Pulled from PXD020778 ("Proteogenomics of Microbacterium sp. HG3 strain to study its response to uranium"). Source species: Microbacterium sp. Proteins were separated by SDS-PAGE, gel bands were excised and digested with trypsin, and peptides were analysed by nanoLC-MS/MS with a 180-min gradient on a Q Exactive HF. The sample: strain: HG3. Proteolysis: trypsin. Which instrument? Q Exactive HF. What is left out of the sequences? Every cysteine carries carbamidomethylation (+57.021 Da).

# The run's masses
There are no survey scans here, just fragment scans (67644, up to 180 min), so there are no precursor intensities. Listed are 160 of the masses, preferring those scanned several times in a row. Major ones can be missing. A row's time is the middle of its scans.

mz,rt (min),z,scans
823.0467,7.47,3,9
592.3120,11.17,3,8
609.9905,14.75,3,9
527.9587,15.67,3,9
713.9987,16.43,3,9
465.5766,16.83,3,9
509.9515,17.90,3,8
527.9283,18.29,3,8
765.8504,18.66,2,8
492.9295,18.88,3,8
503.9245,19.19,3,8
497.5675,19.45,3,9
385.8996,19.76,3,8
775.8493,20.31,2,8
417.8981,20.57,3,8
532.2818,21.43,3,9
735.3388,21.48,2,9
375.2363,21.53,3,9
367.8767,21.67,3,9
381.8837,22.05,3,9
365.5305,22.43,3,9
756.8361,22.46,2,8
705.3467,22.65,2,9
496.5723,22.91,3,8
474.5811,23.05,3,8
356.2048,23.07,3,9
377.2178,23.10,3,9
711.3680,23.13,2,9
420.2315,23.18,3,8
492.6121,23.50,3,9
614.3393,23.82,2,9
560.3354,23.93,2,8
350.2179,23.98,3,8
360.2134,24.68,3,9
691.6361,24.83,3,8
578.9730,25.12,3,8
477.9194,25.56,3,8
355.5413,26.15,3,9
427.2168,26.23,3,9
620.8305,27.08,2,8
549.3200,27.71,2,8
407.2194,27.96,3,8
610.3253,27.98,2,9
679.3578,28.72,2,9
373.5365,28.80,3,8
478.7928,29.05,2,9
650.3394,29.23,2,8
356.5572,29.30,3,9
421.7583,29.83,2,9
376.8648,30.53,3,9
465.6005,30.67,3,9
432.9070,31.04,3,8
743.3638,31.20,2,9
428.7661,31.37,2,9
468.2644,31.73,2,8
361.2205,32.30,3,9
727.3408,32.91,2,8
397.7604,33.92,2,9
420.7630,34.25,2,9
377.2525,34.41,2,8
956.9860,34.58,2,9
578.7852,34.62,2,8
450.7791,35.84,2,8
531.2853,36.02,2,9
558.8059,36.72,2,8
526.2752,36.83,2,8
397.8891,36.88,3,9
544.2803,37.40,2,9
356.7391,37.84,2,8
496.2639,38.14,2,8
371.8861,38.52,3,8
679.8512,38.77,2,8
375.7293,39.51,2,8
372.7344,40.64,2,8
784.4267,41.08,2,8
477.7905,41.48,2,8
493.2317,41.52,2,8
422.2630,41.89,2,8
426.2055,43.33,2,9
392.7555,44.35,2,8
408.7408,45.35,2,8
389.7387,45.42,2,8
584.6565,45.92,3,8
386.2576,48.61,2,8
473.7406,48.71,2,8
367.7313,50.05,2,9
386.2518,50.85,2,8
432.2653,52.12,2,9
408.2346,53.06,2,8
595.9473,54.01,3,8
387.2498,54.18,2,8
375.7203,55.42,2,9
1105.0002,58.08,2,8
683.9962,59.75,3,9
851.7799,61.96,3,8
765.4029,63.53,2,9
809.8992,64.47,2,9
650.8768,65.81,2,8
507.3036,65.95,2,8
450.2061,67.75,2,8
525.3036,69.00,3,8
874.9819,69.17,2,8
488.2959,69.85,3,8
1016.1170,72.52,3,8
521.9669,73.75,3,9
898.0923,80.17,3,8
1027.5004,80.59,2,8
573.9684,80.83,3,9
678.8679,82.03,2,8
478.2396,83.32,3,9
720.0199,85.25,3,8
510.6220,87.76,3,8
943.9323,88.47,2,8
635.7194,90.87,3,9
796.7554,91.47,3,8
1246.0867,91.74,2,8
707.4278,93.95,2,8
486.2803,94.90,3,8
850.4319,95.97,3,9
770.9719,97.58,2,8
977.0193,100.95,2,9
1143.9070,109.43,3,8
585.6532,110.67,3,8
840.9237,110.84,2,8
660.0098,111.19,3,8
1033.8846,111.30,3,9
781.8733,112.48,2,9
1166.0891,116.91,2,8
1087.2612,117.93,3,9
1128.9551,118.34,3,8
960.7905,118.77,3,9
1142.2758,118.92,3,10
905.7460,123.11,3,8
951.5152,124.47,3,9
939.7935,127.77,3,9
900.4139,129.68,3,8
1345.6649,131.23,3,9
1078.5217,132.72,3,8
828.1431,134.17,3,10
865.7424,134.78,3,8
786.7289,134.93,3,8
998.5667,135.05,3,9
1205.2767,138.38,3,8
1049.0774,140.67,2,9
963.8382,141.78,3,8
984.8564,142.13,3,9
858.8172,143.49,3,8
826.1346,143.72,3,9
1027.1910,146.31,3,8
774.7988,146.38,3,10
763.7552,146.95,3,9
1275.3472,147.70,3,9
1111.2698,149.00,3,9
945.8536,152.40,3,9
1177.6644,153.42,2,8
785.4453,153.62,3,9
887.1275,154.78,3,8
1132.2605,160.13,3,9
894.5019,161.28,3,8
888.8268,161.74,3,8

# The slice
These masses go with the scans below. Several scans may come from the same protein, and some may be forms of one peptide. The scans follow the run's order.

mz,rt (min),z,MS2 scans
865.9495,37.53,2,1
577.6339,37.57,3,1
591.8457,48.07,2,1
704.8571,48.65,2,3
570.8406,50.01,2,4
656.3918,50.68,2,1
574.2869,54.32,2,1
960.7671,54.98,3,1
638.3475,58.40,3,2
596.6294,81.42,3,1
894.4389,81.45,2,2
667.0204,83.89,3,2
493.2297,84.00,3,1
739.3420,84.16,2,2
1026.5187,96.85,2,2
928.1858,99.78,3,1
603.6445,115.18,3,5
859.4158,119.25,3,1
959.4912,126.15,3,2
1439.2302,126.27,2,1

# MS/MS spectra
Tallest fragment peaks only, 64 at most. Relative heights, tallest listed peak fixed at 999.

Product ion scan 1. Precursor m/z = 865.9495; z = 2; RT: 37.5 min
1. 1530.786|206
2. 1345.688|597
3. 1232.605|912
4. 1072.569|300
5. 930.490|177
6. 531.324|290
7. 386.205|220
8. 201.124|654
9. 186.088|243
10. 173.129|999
Annotation: 531.324 y4, 930.490 y8, 1072.569 y10, 1232.605 y11, 1345.688 y12, 1530.786 y14, 201.124 b2, 386.205 b4, 173.129 a2, 186.088 GQ internal
Candidate sequences:
1. TVGQICAANGIDDRLK - 90%

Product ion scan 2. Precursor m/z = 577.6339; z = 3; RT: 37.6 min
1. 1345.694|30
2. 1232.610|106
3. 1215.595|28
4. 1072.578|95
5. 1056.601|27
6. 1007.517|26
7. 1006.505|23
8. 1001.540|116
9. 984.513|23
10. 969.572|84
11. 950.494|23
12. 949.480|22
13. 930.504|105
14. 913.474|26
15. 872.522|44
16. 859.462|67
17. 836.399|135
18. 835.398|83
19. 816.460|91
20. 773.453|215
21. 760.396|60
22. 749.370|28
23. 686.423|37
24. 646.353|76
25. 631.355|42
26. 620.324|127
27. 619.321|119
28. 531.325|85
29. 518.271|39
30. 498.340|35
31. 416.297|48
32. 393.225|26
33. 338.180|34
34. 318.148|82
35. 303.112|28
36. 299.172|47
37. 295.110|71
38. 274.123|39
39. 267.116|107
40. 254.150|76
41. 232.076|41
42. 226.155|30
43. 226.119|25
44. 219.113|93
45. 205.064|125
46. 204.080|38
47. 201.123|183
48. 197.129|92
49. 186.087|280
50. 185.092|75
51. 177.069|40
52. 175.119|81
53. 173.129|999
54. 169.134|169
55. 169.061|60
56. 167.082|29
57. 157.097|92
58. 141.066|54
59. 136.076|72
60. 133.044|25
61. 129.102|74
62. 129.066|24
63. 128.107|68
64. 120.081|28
The same neutral mass as scan 1, at another charge and at about the same time. Recurring here: that scan's b2, y4, y8, y10, y11 and y12.
Annotation: 416.297 y3, 531.325 y4, 646.353 y5, 816.460 y7, 930.504 y8, 1001.540 y9, 1072.578 y10, 1232.610 y11, 1345.694 y12, 201.123 b2, 129.102 y1-18, 913.474 y8-17, 984.513 y9-17, 173.129 a2, 299.172 GQI internal, 303.112 CAA internal, 133.044 Imm-C(cam)
Candidate sequences:
1. TVGQICAANGIDDRLK - 99%
Probably mixed in: YMVELASGQR [z=2] - 175.119 y1, 295.110 b2, 518.271 y5, 631.355 y6, 760.396 y7, 859.462 y8

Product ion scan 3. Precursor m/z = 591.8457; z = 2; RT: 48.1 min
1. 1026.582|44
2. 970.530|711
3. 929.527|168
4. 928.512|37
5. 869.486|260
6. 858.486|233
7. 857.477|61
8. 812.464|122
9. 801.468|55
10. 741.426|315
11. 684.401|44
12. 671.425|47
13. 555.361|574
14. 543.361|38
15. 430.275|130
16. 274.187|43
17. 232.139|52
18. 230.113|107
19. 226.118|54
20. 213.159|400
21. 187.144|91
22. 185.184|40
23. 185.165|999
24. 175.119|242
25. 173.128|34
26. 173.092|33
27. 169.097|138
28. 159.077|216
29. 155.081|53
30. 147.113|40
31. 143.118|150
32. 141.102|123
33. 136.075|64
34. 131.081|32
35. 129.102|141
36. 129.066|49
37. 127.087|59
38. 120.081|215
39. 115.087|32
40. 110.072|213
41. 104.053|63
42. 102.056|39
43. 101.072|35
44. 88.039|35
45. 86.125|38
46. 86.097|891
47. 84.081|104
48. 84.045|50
Annotation: 175.119 y1, 232.139 y2, 555.361 y5, 684.401 y6, 741.426 y7, 812.464 y8, 869.486 y9, 970.530 y10, 213.159 b2, 185.165 a2, 101.072 GA-28 internal, 129.066 GA internal, 131.081 TG-28 internal, 159.077 TG internal, 230.113 TGA internal, 84.045 Imm-E-18, 86.097 Imm-L/I, 102.056 Imm-E
Candidate sequences:
1. LVTGAGEPLLGR - 99%
From: THIF-type NAD/FAD binding fold domain-containing protein (MTE01_12690, A0A4Y3QJA0, Microbacterium testaceum)

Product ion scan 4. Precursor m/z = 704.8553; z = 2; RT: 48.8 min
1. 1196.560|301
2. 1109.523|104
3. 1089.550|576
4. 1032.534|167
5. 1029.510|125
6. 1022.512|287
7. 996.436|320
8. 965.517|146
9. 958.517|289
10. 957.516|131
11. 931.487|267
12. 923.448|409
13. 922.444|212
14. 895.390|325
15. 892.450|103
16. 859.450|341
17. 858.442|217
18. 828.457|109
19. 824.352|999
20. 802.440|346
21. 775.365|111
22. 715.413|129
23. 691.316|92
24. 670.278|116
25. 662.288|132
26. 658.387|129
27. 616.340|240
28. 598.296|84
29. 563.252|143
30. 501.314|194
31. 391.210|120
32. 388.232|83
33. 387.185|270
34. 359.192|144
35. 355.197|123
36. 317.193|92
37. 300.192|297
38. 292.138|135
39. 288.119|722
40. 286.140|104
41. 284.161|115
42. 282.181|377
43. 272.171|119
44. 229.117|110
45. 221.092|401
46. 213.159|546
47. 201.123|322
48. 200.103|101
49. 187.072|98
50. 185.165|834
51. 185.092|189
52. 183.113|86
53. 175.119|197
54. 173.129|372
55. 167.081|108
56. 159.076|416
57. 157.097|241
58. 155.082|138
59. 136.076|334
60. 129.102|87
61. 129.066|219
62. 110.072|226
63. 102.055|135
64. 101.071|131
Annotation: 175.119 y1, 317.193 y3, 388.232 y4, 501.314 y5, 616.340 y6, 715.413 y7, 802.440 y8, 931.487 y9, 1032.534 y10, 1089.550 y11, 221.092 b2, 775.365 b8-18, 288.119 GTE internal, 387.185 VGTE internal, 102.055 Imm-E, 136.076 Imm-Y
Candidate sequences:
1. YGVGTESVDLAAAR - 99%
From: Phosphoglycerate dehydrogenase (F6W70_01600, A0AAD3X353, Microbacterium maritypicum)
Probably mixed in: VLSLTAPGHVGDQD [z=2] - 213.159 b2, 300.192 b3, 670.278 y6, 824.352 y8, 895.390 y9, 996.436 y10, 1109.523 y11, 1196.560 y12

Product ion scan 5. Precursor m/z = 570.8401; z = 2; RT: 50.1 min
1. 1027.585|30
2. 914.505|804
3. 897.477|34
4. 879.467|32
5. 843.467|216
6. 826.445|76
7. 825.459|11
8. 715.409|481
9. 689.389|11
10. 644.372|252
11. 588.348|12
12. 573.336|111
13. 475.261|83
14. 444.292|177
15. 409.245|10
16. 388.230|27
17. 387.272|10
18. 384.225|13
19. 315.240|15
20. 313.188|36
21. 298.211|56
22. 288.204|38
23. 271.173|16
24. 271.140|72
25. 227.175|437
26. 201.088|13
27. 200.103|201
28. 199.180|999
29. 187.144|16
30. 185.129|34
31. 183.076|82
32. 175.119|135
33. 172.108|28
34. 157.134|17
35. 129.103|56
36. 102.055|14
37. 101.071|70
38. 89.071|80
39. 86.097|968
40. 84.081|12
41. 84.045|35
Annotation: 175.119 y1, 288.204 y2, 387.272 y3, 444.292 y4, 573.336 y5, 644.372 y6, 715.409 y7, 843.467 y8, 914.505 y9, 1027.585 y10, 227.175 b2, 298.211 b3, 271.173 y2-17, 825.459 y8-18, 826.445 y8-17, 897.477 y9-17, 409.245 b4-17, 199.180 a2, 157.134 IA-28 internal, 172.108 AQ-28 internal, 183.076 AE-18 internal, 185.129 IA internal, 200.103 AQ internal, 201.088 AE internal, 271.140 AQA internal, 313.188 IAQ internal, 384.225 IAQA internal, 84.045 Imm-E-18, 86.097 Imm-L/I, 101.071 Imm-Q, 102.055 Imm-E
Candidate sequences:
1. LIAQAAEGVLR - 99%
Probably mixed in: MKFEQDELTISGGVR [z=3] - 388.230 y4, 475.261 y5, 588.348 y6, 689.389 y7

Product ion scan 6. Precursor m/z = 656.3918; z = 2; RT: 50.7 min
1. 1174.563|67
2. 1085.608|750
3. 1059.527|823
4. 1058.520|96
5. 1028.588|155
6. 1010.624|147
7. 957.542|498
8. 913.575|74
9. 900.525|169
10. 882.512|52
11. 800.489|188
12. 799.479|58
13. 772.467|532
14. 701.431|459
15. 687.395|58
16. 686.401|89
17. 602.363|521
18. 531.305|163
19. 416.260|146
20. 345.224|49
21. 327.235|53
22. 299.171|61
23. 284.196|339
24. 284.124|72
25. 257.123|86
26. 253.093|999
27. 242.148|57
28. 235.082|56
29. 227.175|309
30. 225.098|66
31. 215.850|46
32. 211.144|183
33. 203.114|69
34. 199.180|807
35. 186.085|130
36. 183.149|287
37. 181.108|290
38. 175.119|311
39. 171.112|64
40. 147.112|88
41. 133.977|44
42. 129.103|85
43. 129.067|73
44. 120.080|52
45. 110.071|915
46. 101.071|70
Annotation: 175.119 y1, 345.224 y3, 416.260 y4, 602.363 y6, 701.431 y7, 772.467 y8, 900.525 y9, 957.542 y10, 1028.588 y11, 1085.608 y12, 227.175 b2, 284.196 b3, 882.512 y9-18, 199.180 a2, 129.067 GA internal, 171.112 LG internal, 242.148 LGA internal, 257.123 AGQ internal, 299.171 QAV internal, 101.071 Imm-Q
Candidate sequences:
1. LLGAGQAVSVAAVR - 99%

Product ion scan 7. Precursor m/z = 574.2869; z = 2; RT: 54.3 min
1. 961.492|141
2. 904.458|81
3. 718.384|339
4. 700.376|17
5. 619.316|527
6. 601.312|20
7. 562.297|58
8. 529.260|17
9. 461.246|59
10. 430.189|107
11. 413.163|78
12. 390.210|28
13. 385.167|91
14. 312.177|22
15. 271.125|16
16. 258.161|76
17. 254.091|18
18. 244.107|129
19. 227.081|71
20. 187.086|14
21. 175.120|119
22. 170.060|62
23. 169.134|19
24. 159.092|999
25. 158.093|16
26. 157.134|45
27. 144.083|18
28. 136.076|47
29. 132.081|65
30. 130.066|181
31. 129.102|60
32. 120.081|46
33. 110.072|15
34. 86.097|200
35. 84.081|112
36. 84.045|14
Annotation: 175.120 y1, 390.210 y4, 461.246 y5, 562.297 y6, 619.316 y7, 718.384 y8, 904.458 y9, 961.492 y10, 244.107 b2, 430.189 b3, 529.260 b4, 158.093 y1-17, 601.312 y7-18, 700.376 y8-18, 159.092 Imm-W
Candidate sequences:
1. WGWVGTAAGSR - 99%

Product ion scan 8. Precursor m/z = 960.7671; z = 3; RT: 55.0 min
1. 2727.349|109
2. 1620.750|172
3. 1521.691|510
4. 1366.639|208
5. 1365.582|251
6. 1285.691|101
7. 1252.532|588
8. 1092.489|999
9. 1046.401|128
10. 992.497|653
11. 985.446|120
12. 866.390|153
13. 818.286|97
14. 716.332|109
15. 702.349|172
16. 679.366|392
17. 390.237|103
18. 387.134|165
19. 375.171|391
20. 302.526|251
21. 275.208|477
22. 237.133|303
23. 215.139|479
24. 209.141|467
Annotation: 275.208 y2, 390.237 y3, 866.390 y7, 1092.489 y9, 1252.532 y10, 1365.582 y11, 1521.691 y13, 1620.750 y14, 215.139 b2, 375.171 b3, 387.134 CPE internal
Candidate sequences:
1. TICPECQTQAAVGVICPECMNADKK - 90%

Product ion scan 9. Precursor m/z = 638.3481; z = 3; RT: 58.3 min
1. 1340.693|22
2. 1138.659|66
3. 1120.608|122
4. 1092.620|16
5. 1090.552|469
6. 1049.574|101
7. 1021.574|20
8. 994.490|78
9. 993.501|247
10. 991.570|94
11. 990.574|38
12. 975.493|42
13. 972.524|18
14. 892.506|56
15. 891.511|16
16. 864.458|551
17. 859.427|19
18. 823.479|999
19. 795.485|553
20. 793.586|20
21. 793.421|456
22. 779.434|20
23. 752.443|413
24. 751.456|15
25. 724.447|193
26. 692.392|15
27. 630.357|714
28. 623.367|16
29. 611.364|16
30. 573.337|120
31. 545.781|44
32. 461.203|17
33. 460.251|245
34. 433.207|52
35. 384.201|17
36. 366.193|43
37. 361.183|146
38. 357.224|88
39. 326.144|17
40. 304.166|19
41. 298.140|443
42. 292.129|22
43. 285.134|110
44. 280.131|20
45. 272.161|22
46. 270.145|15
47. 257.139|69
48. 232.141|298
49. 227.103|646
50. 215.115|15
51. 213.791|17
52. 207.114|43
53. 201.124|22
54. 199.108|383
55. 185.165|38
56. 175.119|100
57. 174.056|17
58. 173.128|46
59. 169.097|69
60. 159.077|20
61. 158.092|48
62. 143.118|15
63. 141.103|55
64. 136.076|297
Annotation: 175.119 y1, 232.141 y2, 361.183 y3, 460.251 y4, 573.337 y5, 630.357 y6, 793.421 y7, 864.458 y8, 993.501 y9, 1090.552 y10, 545.781 y10(2+), 201.124 b2, 357.224 b3, 752.443 b8, 823.479 b9, 1049.574 b11, 1120.608 b12, 1340.693 b14, 158.092 y1-17, 215.115 y2-17, 975.493 y9-18, 173.128 a2, 724.447 a8, 795.485 a9, 1021.574 a11, 1092.620 a12, 141.103 PA-28 internal, 169.097 PA internal, 199.108 PE-28 internal, 227.103 PE internal, 280.131 APE-18 internal, 292.129 AYG internal, 298.140 APE internal, 461.203 PEAY internal, 136.076 Imm-Y
Candidate sequences:
1. SIRPAGGLAPEAYGLVEGR - 99%

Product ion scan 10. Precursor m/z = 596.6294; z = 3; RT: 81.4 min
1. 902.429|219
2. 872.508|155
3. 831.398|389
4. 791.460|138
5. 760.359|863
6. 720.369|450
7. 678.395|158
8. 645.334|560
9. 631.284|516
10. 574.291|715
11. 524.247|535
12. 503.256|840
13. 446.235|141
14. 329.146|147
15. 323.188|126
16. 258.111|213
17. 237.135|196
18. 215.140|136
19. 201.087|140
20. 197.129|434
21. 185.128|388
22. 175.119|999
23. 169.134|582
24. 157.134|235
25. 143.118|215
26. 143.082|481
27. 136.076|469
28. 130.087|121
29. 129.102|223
Annotation: 175.119 y1, 446.235 y4, 503.256 y5, 574.291 y6, 645.334 y7, 760.359 y8, 831.398 y9, 902.429 y10, 631.284 b6, 143.082 AA internal, 157.134 AL-28 internal, 185.128 AL internal, 329.146 AAAD internal
Candidate sequences:
1. TCALNALAAAADAAGGVDR - 99%
From: RidA family protein (PWF71_13050, A0AAJ5V9X6, Microbacterium maritypicum)

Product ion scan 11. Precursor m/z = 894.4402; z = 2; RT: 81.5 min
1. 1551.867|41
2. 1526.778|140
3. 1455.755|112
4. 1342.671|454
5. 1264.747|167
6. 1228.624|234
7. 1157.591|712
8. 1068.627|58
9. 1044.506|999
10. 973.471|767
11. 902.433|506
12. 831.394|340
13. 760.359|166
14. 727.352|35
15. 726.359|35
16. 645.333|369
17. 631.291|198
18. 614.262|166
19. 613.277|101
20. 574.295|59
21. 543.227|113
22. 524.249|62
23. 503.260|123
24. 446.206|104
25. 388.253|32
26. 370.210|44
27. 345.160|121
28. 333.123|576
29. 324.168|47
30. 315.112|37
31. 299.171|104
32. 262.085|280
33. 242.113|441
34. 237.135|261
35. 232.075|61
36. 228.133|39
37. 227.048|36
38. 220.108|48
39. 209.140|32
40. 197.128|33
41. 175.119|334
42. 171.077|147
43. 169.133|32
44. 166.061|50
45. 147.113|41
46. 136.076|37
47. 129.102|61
The same neutral mass as scan 10, at another charge and at about the same time. Shared peaks include that scan's b6, y1, y5, y6, y7, y8, y9 and y10.
Annotation: 175.119 y1, 503.260 y5, 574.295 y6, 645.333 y7, 760.359 y8, 831.394 y9, 902.433 y10, 973.471 y11, 1044.506 y12, 1157.591 y13, 1228.624 y14, 1342.671 y15, 1455.755 y16, 262.085 b2, 333.123 b3, 446.206 b4, 631.291 b6, 315.112 b3-18, 543.227 b5-17, 613.277 b6-18, 614.262 b6-17, 726.359 b7-18, 228.133 LN internal, 232.075 CA internal, 299.171 ALN internal, 345.160 CAL internal, 370.210 ALNA internal
Candidate sequences:
1. TCALNALAAAADAAGGVDR - 99%
From: RidA family protein (PWF71_13050, A0AAJ5V9X6, Microbacterium maritypicum)
Probably mixed in: VHSEAPVPVEELIAAVK [z=2] - 147.113 y1, 237.135 b2, 324.168 b3, 388.253 y4, 524.249 b5, 1068.627 y10, 1264.747 y12, 1551.867 y15

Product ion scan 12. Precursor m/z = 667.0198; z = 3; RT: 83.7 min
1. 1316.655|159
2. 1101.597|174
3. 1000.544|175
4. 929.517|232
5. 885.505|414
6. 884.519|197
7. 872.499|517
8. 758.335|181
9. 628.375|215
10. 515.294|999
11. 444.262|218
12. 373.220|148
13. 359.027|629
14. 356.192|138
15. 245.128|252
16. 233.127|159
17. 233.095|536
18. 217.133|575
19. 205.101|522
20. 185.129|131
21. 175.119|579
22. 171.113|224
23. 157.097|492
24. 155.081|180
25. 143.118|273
Annotation: 175.119 y1, 373.220 y3, 444.262 y4, 515.294 y5, 628.375 y6, 872.499 y8, 929.517 y9, 1000.544 y10, 171.113 b2, 356.192 y3-17, 143.118 a2, 155.081 GP internal, 185.129 LA internal, 217.133 PF-28 internal, 245.128 PF internal
Candidate sequences:
1. VAPFDGQAAAAAGPFLAAPTR - 90%

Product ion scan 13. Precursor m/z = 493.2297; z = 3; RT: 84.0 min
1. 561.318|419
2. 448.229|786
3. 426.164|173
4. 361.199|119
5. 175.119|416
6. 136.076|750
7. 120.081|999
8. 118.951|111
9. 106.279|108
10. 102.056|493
Annotation: 175.119 y1, 361.199 y2, 448.229 y3, 561.318 y4, 426.164 b3, 102.056 Imm-E, 120.081 Imm-F, 136.076 Imm-Y
Candidate sequences:
1. YFDYAEGALSWR - 90%
From: UDP-galactopyranose mutase (MLI01_16910, A0A4Y4B591, Microbacterium maritypicum)

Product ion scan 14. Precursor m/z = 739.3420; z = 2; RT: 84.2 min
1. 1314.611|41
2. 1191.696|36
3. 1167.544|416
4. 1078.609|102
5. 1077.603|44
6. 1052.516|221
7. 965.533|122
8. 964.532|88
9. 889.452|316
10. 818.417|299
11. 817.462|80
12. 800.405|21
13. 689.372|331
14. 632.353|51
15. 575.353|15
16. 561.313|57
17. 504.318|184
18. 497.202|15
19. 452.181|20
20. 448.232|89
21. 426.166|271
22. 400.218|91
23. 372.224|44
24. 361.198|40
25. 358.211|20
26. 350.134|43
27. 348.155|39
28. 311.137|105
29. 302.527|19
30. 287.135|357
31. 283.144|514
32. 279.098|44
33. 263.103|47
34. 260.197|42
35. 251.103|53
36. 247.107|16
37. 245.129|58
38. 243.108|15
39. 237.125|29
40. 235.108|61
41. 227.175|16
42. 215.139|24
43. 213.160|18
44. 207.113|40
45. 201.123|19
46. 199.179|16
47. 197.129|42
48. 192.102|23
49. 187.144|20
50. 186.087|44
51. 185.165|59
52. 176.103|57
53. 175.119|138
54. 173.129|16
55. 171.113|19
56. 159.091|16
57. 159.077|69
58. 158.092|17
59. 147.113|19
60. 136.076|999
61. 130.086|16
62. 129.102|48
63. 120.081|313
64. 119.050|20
The same neutral mass as scan 13, at another charge and at about the same time. The peaks in common include scan 13's b3, y1, y2, y3 and y4.
Annotation: 175.119 y1, 361.198 y2, 448.232 y3, 561.313 y4, 632.353 y5, 689.372 y6, 818.417 y7, 889.452 y8, 1052.516 y9, 1167.544 y10, 1314.611 y11, 311.137 b2, 426.166 b3, 158.092 y1-17, 800.405 y7-18, 283.144 a2, 173.129 LS-28 internal, 201.123 LS internal, 207.113 YA-28 internal, 235.108 YA internal, 251.103 DY-28 internal, 263.103 FD internal, 279.098 DY internal, 350.134 DYA internal, 497.202 FDYA internal, 120.081 Imm-F, 136.076 Imm-Y, 159.091 Imm-W
Candidate sequences:
1. YFDYAEGALSWR - 99%
From: UDP-galactopyranose mutase (MLI01_16910, A0A4Y4B591, Microbacterium maritypicum)
Probably mixed in: TGQIIFGNAAPFLK [z=2] - 147.113 y1, 159.077 b2, 260.197 y2, 287.135 b3, 400.218 b4, 504.318 y4, 575.353 y5, 817.462 y8, 1077.603 y10

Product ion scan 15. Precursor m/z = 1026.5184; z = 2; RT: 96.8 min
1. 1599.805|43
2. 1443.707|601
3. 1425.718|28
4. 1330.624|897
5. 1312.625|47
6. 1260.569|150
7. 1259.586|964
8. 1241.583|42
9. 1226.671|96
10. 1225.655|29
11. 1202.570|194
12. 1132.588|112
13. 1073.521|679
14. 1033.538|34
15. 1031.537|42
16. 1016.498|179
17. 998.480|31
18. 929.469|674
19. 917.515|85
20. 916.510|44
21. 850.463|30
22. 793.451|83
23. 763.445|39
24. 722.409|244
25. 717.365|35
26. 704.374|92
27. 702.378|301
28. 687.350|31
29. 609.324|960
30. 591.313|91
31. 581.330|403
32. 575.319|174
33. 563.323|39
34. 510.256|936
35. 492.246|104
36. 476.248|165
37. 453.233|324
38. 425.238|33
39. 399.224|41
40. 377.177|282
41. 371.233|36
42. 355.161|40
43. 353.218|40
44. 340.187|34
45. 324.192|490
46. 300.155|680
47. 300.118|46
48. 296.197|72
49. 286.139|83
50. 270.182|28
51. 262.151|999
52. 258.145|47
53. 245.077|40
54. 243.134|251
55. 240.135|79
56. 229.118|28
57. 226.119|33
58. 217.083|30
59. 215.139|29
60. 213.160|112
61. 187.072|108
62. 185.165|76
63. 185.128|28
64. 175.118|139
Annotation: 175.118 y1, 262.151 y2, 377.177 y3, 476.248 y4, 575.319 y5, 929.469 y8, 1016.498 y9, 1073.521 y10, 1202.570 y11, 1259.586 y12, 1330.624 y13, 1443.707 y14, 1599.805 y16, 324.192 b3, 453.233 b4, 510.256 b5, 609.324 b6, 722.409 b7, 793.451 b8, 850.463 b9, 1241.583 y12-18, 492.246 b5-18, 591.313 b6-18, 296.197 a3, 425.238 a4, 581.330 a6, 185.128 IA internal, 185.165 VL-28 internal, 187.072 EG internal, 213.160 VL internal, 215.139 LE-28 internal, 226.119 PQ internal, 229.118 EV internal, 243.134 LE internal, 270.182 GVI internal, 286.139 EGV internal, 300.155 LEG internal, 355.161 PQE internal, 399.224 VLEG internal
Candidate sequences:
1. [-17.0265]-QVLEGVIAGEGSPQEVVDSR - 99%

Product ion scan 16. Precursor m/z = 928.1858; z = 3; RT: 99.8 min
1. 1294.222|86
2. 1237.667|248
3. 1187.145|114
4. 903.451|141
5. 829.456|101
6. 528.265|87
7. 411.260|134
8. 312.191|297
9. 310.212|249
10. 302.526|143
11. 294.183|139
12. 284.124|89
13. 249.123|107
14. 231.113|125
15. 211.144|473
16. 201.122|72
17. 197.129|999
Annotation: 903.451 y8, 197.129 b2, 310.212 b3, 411.260 b4, 201.122 SL internal, 211.144 PL internal, 294.183 PLT-18 internal, 312.191 PLT internal, 528.265 PLTTD internal
Candidate sequences:
1. VPLTTDTTALLGSLQVLRPEVTSQSR - 60%
2. anything else - 40%

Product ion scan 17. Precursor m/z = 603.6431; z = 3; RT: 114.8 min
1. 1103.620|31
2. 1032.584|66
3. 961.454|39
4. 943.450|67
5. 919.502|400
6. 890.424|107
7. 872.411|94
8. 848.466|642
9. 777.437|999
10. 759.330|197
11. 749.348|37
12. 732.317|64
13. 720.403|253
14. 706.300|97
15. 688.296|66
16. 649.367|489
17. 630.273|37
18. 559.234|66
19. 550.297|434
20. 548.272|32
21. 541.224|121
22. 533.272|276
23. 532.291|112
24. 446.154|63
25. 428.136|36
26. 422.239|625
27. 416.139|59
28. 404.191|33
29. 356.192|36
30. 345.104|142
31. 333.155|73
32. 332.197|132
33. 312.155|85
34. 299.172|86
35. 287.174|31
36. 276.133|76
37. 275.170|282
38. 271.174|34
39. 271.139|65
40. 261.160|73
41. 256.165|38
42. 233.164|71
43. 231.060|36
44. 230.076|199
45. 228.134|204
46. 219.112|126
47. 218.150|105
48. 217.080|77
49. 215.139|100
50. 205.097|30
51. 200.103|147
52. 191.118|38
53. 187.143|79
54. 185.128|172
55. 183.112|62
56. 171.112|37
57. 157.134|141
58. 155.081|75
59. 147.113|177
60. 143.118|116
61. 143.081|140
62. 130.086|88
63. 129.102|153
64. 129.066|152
Annotation: 147.113 y1, 218.150 y2, 275.170 y3, 422.239 y4, 550.297 y5, 649.367 y6, 720.403 y7, 848.466 y9, 919.502 y10, 1032.584 y11, 1103.620 y12, 230.076 b3, 345.104 b4, 446.154 b5, 559.234 b6, 706.300 b7, 890.424 b9, 961.454 b10, 129.102 y1-18, 130.086 y1-17, 533.272 y5-17, 428.136 b5-18, 541.224 b6-18, 688.296 b7-18, 759.330 b8-18, 872.411 b9-18, 943.450 b10-18, 129.066 AG internal, 143.081 AA internal, 143.118 AV-28 internal, 157.134 AL-28 internal, 171.112 AV internal, 185.128 AL internal, 187.143 TL-28 internal, 191.118 FA-28 internal, 200.103 AAG internal, 205.097 FG internal, 215.139 TL internal, 217.080 DT internal, 219.112 FA internal, 228.134 VQ internal, 231.060 DD internal, 233.164 LF-28 internal, 256.165 ALA internal, 261.160 LF internal, 271.139 AAGA internal, 276.133 QF internal, 299.172 AVQ internal, 332.197 LFA internal, 333.155 QFG internal, 356.192 GAVQ internal, 404.191 QFGA internal
Candidate sequences:
1. GGDDTLFALAAGAVQFGAK - 99%
From: 50S ribosomal protein L27 (rpmA, A0ACD4B9R4, Microbacterium maritypicum)

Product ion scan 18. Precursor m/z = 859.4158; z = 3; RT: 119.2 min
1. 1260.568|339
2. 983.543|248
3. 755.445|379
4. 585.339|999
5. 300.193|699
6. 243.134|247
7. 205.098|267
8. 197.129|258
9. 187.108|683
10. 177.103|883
Annotation: 585.339 y5, 755.445 y7, 983.543 y9, 187.108 b2, 300.193 b3, 1260.568 b12, 197.129 VP internal
Candidate sequences:
1. SVIITDDDADQSWFDLAVPVVDR - 90%

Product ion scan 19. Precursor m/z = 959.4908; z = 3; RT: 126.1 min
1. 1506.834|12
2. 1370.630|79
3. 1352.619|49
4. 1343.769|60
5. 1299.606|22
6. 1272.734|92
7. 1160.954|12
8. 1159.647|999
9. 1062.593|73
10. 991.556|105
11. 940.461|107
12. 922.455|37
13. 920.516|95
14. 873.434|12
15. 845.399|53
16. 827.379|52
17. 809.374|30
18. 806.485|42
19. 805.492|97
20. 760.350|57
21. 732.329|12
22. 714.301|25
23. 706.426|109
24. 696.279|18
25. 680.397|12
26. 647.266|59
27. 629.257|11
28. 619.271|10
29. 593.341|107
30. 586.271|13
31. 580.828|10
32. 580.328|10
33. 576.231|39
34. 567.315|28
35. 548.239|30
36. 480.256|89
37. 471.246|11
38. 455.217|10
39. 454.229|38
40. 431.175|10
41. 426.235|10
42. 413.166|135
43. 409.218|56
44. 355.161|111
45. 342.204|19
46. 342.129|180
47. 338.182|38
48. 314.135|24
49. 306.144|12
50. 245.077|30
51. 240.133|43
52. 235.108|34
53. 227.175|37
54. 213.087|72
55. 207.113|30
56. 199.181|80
Annotation: 338.182 y2, 409.218 y3, 480.256 y4, 593.341 y5, 706.426 y6, 805.492 y7, 920.516 y8, 991.556 y9, 1062.593 y10, 1159.647 y11, 580.328 y11(2+), 1272.734 y12, 1343.769 y13, 1506.834 y14, 227.175 b2, 342.204 b3, 471.246 b4, 586.271 b5, 1299.606 b12, 1370.630 b13, 827.379 b8-18, 940.461 b9-18, 1352.619 b13-18, 199.181 a2, 207.113 AY-28 internal, 213.087 PD internal, 235.108 AY internal, 240.133 PAA internal, 245.077 DE internal, 306.144 AYA internal, 342.129 PDE internal, 355.161 PAAD internal, 413.166 PDEA internal, 454.229 PAADV internal, 567.315 PAADVL internal, 576.231 PDEAY internal, 647.266 PDEAYA internal, 580.828 y11(2+)+i
Candidate sequences:
1. LIDEDGTTLPDEAYALPAADVLLAAYR - 99%

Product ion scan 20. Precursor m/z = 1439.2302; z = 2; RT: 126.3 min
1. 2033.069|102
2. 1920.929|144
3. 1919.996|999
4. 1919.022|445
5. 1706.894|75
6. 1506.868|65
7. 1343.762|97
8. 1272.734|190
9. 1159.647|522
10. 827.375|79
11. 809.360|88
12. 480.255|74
Annotation: 480.255 y4, 1159.647 y11, 1272.734 y12, 1343.762 y13, 1706.894 y16, 1919.022 y18, 827.375 b8-18
Candidate sequences:
1. LIDEDGTTLPDEAYALPAADVLLAAYR selected as M+1 - 60%
2. anything else - 40%

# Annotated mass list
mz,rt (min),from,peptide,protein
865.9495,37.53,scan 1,TVGQICAANGIDDRLK,-
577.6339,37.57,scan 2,TVGQICAANGIDDRLK,-
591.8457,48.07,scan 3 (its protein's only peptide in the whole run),LVTGAGEPLLGR,THIF-type NAD/FAD binding fold domain-containing protein (A0A4Y3QJA0) (rests on one peptide)
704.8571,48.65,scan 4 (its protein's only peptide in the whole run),YGVGTESVDLAAAR,Phosphoglycerate dehydrogenase (A0AAD3X353) (rests on one peptide)
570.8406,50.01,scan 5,LIAQAAEGVLR,-
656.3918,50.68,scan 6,LLGAGQAVSVAAVR,-
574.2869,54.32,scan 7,WGWVGTAAGSR,-
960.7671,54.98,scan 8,TICPECQTQAAVGVICPECMNADKK,-
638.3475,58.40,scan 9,SIRPAGGLAPEAYGLVEGR,-
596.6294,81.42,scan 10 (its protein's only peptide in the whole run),TCALNALAAAADAAGGVDR,RidA family protein (A0AAJ5V9X6) (rests on one peptide)
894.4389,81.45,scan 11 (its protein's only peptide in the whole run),TCALNALAAAADAAGGVDR,RidA family protein (A0AAJ5V9X6) (rests on one peptide)
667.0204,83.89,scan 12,VAPFDGQAAAAAGPFLAAPTR,-
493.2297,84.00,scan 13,YFDYAEGALSWR,UDP-galactopyranose mutase (A0A4Y4B591)
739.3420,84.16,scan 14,YFDYAEGALSWR,UDP-galactopyranose mutase (A0A4Y4B591)
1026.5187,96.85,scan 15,[-17.0265]-QVLEGVIAGEGSPQEVVDSR,-
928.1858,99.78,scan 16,VPLTTDTTALLGSLQVLRPEVTSQSR (uncertain),-
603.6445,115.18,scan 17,GGDDTLFALAAGAVQFGAK,rpmA
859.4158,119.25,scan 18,SVIITDDDADQSWFDLAVPVVDR,-
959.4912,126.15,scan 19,LIDEDGTTLPDEAYALPAADVLLAAYR,-
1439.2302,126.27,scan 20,LIDEDGTTLPDEAYALPAADVLLAAYR selected as M+1 (uncertain),-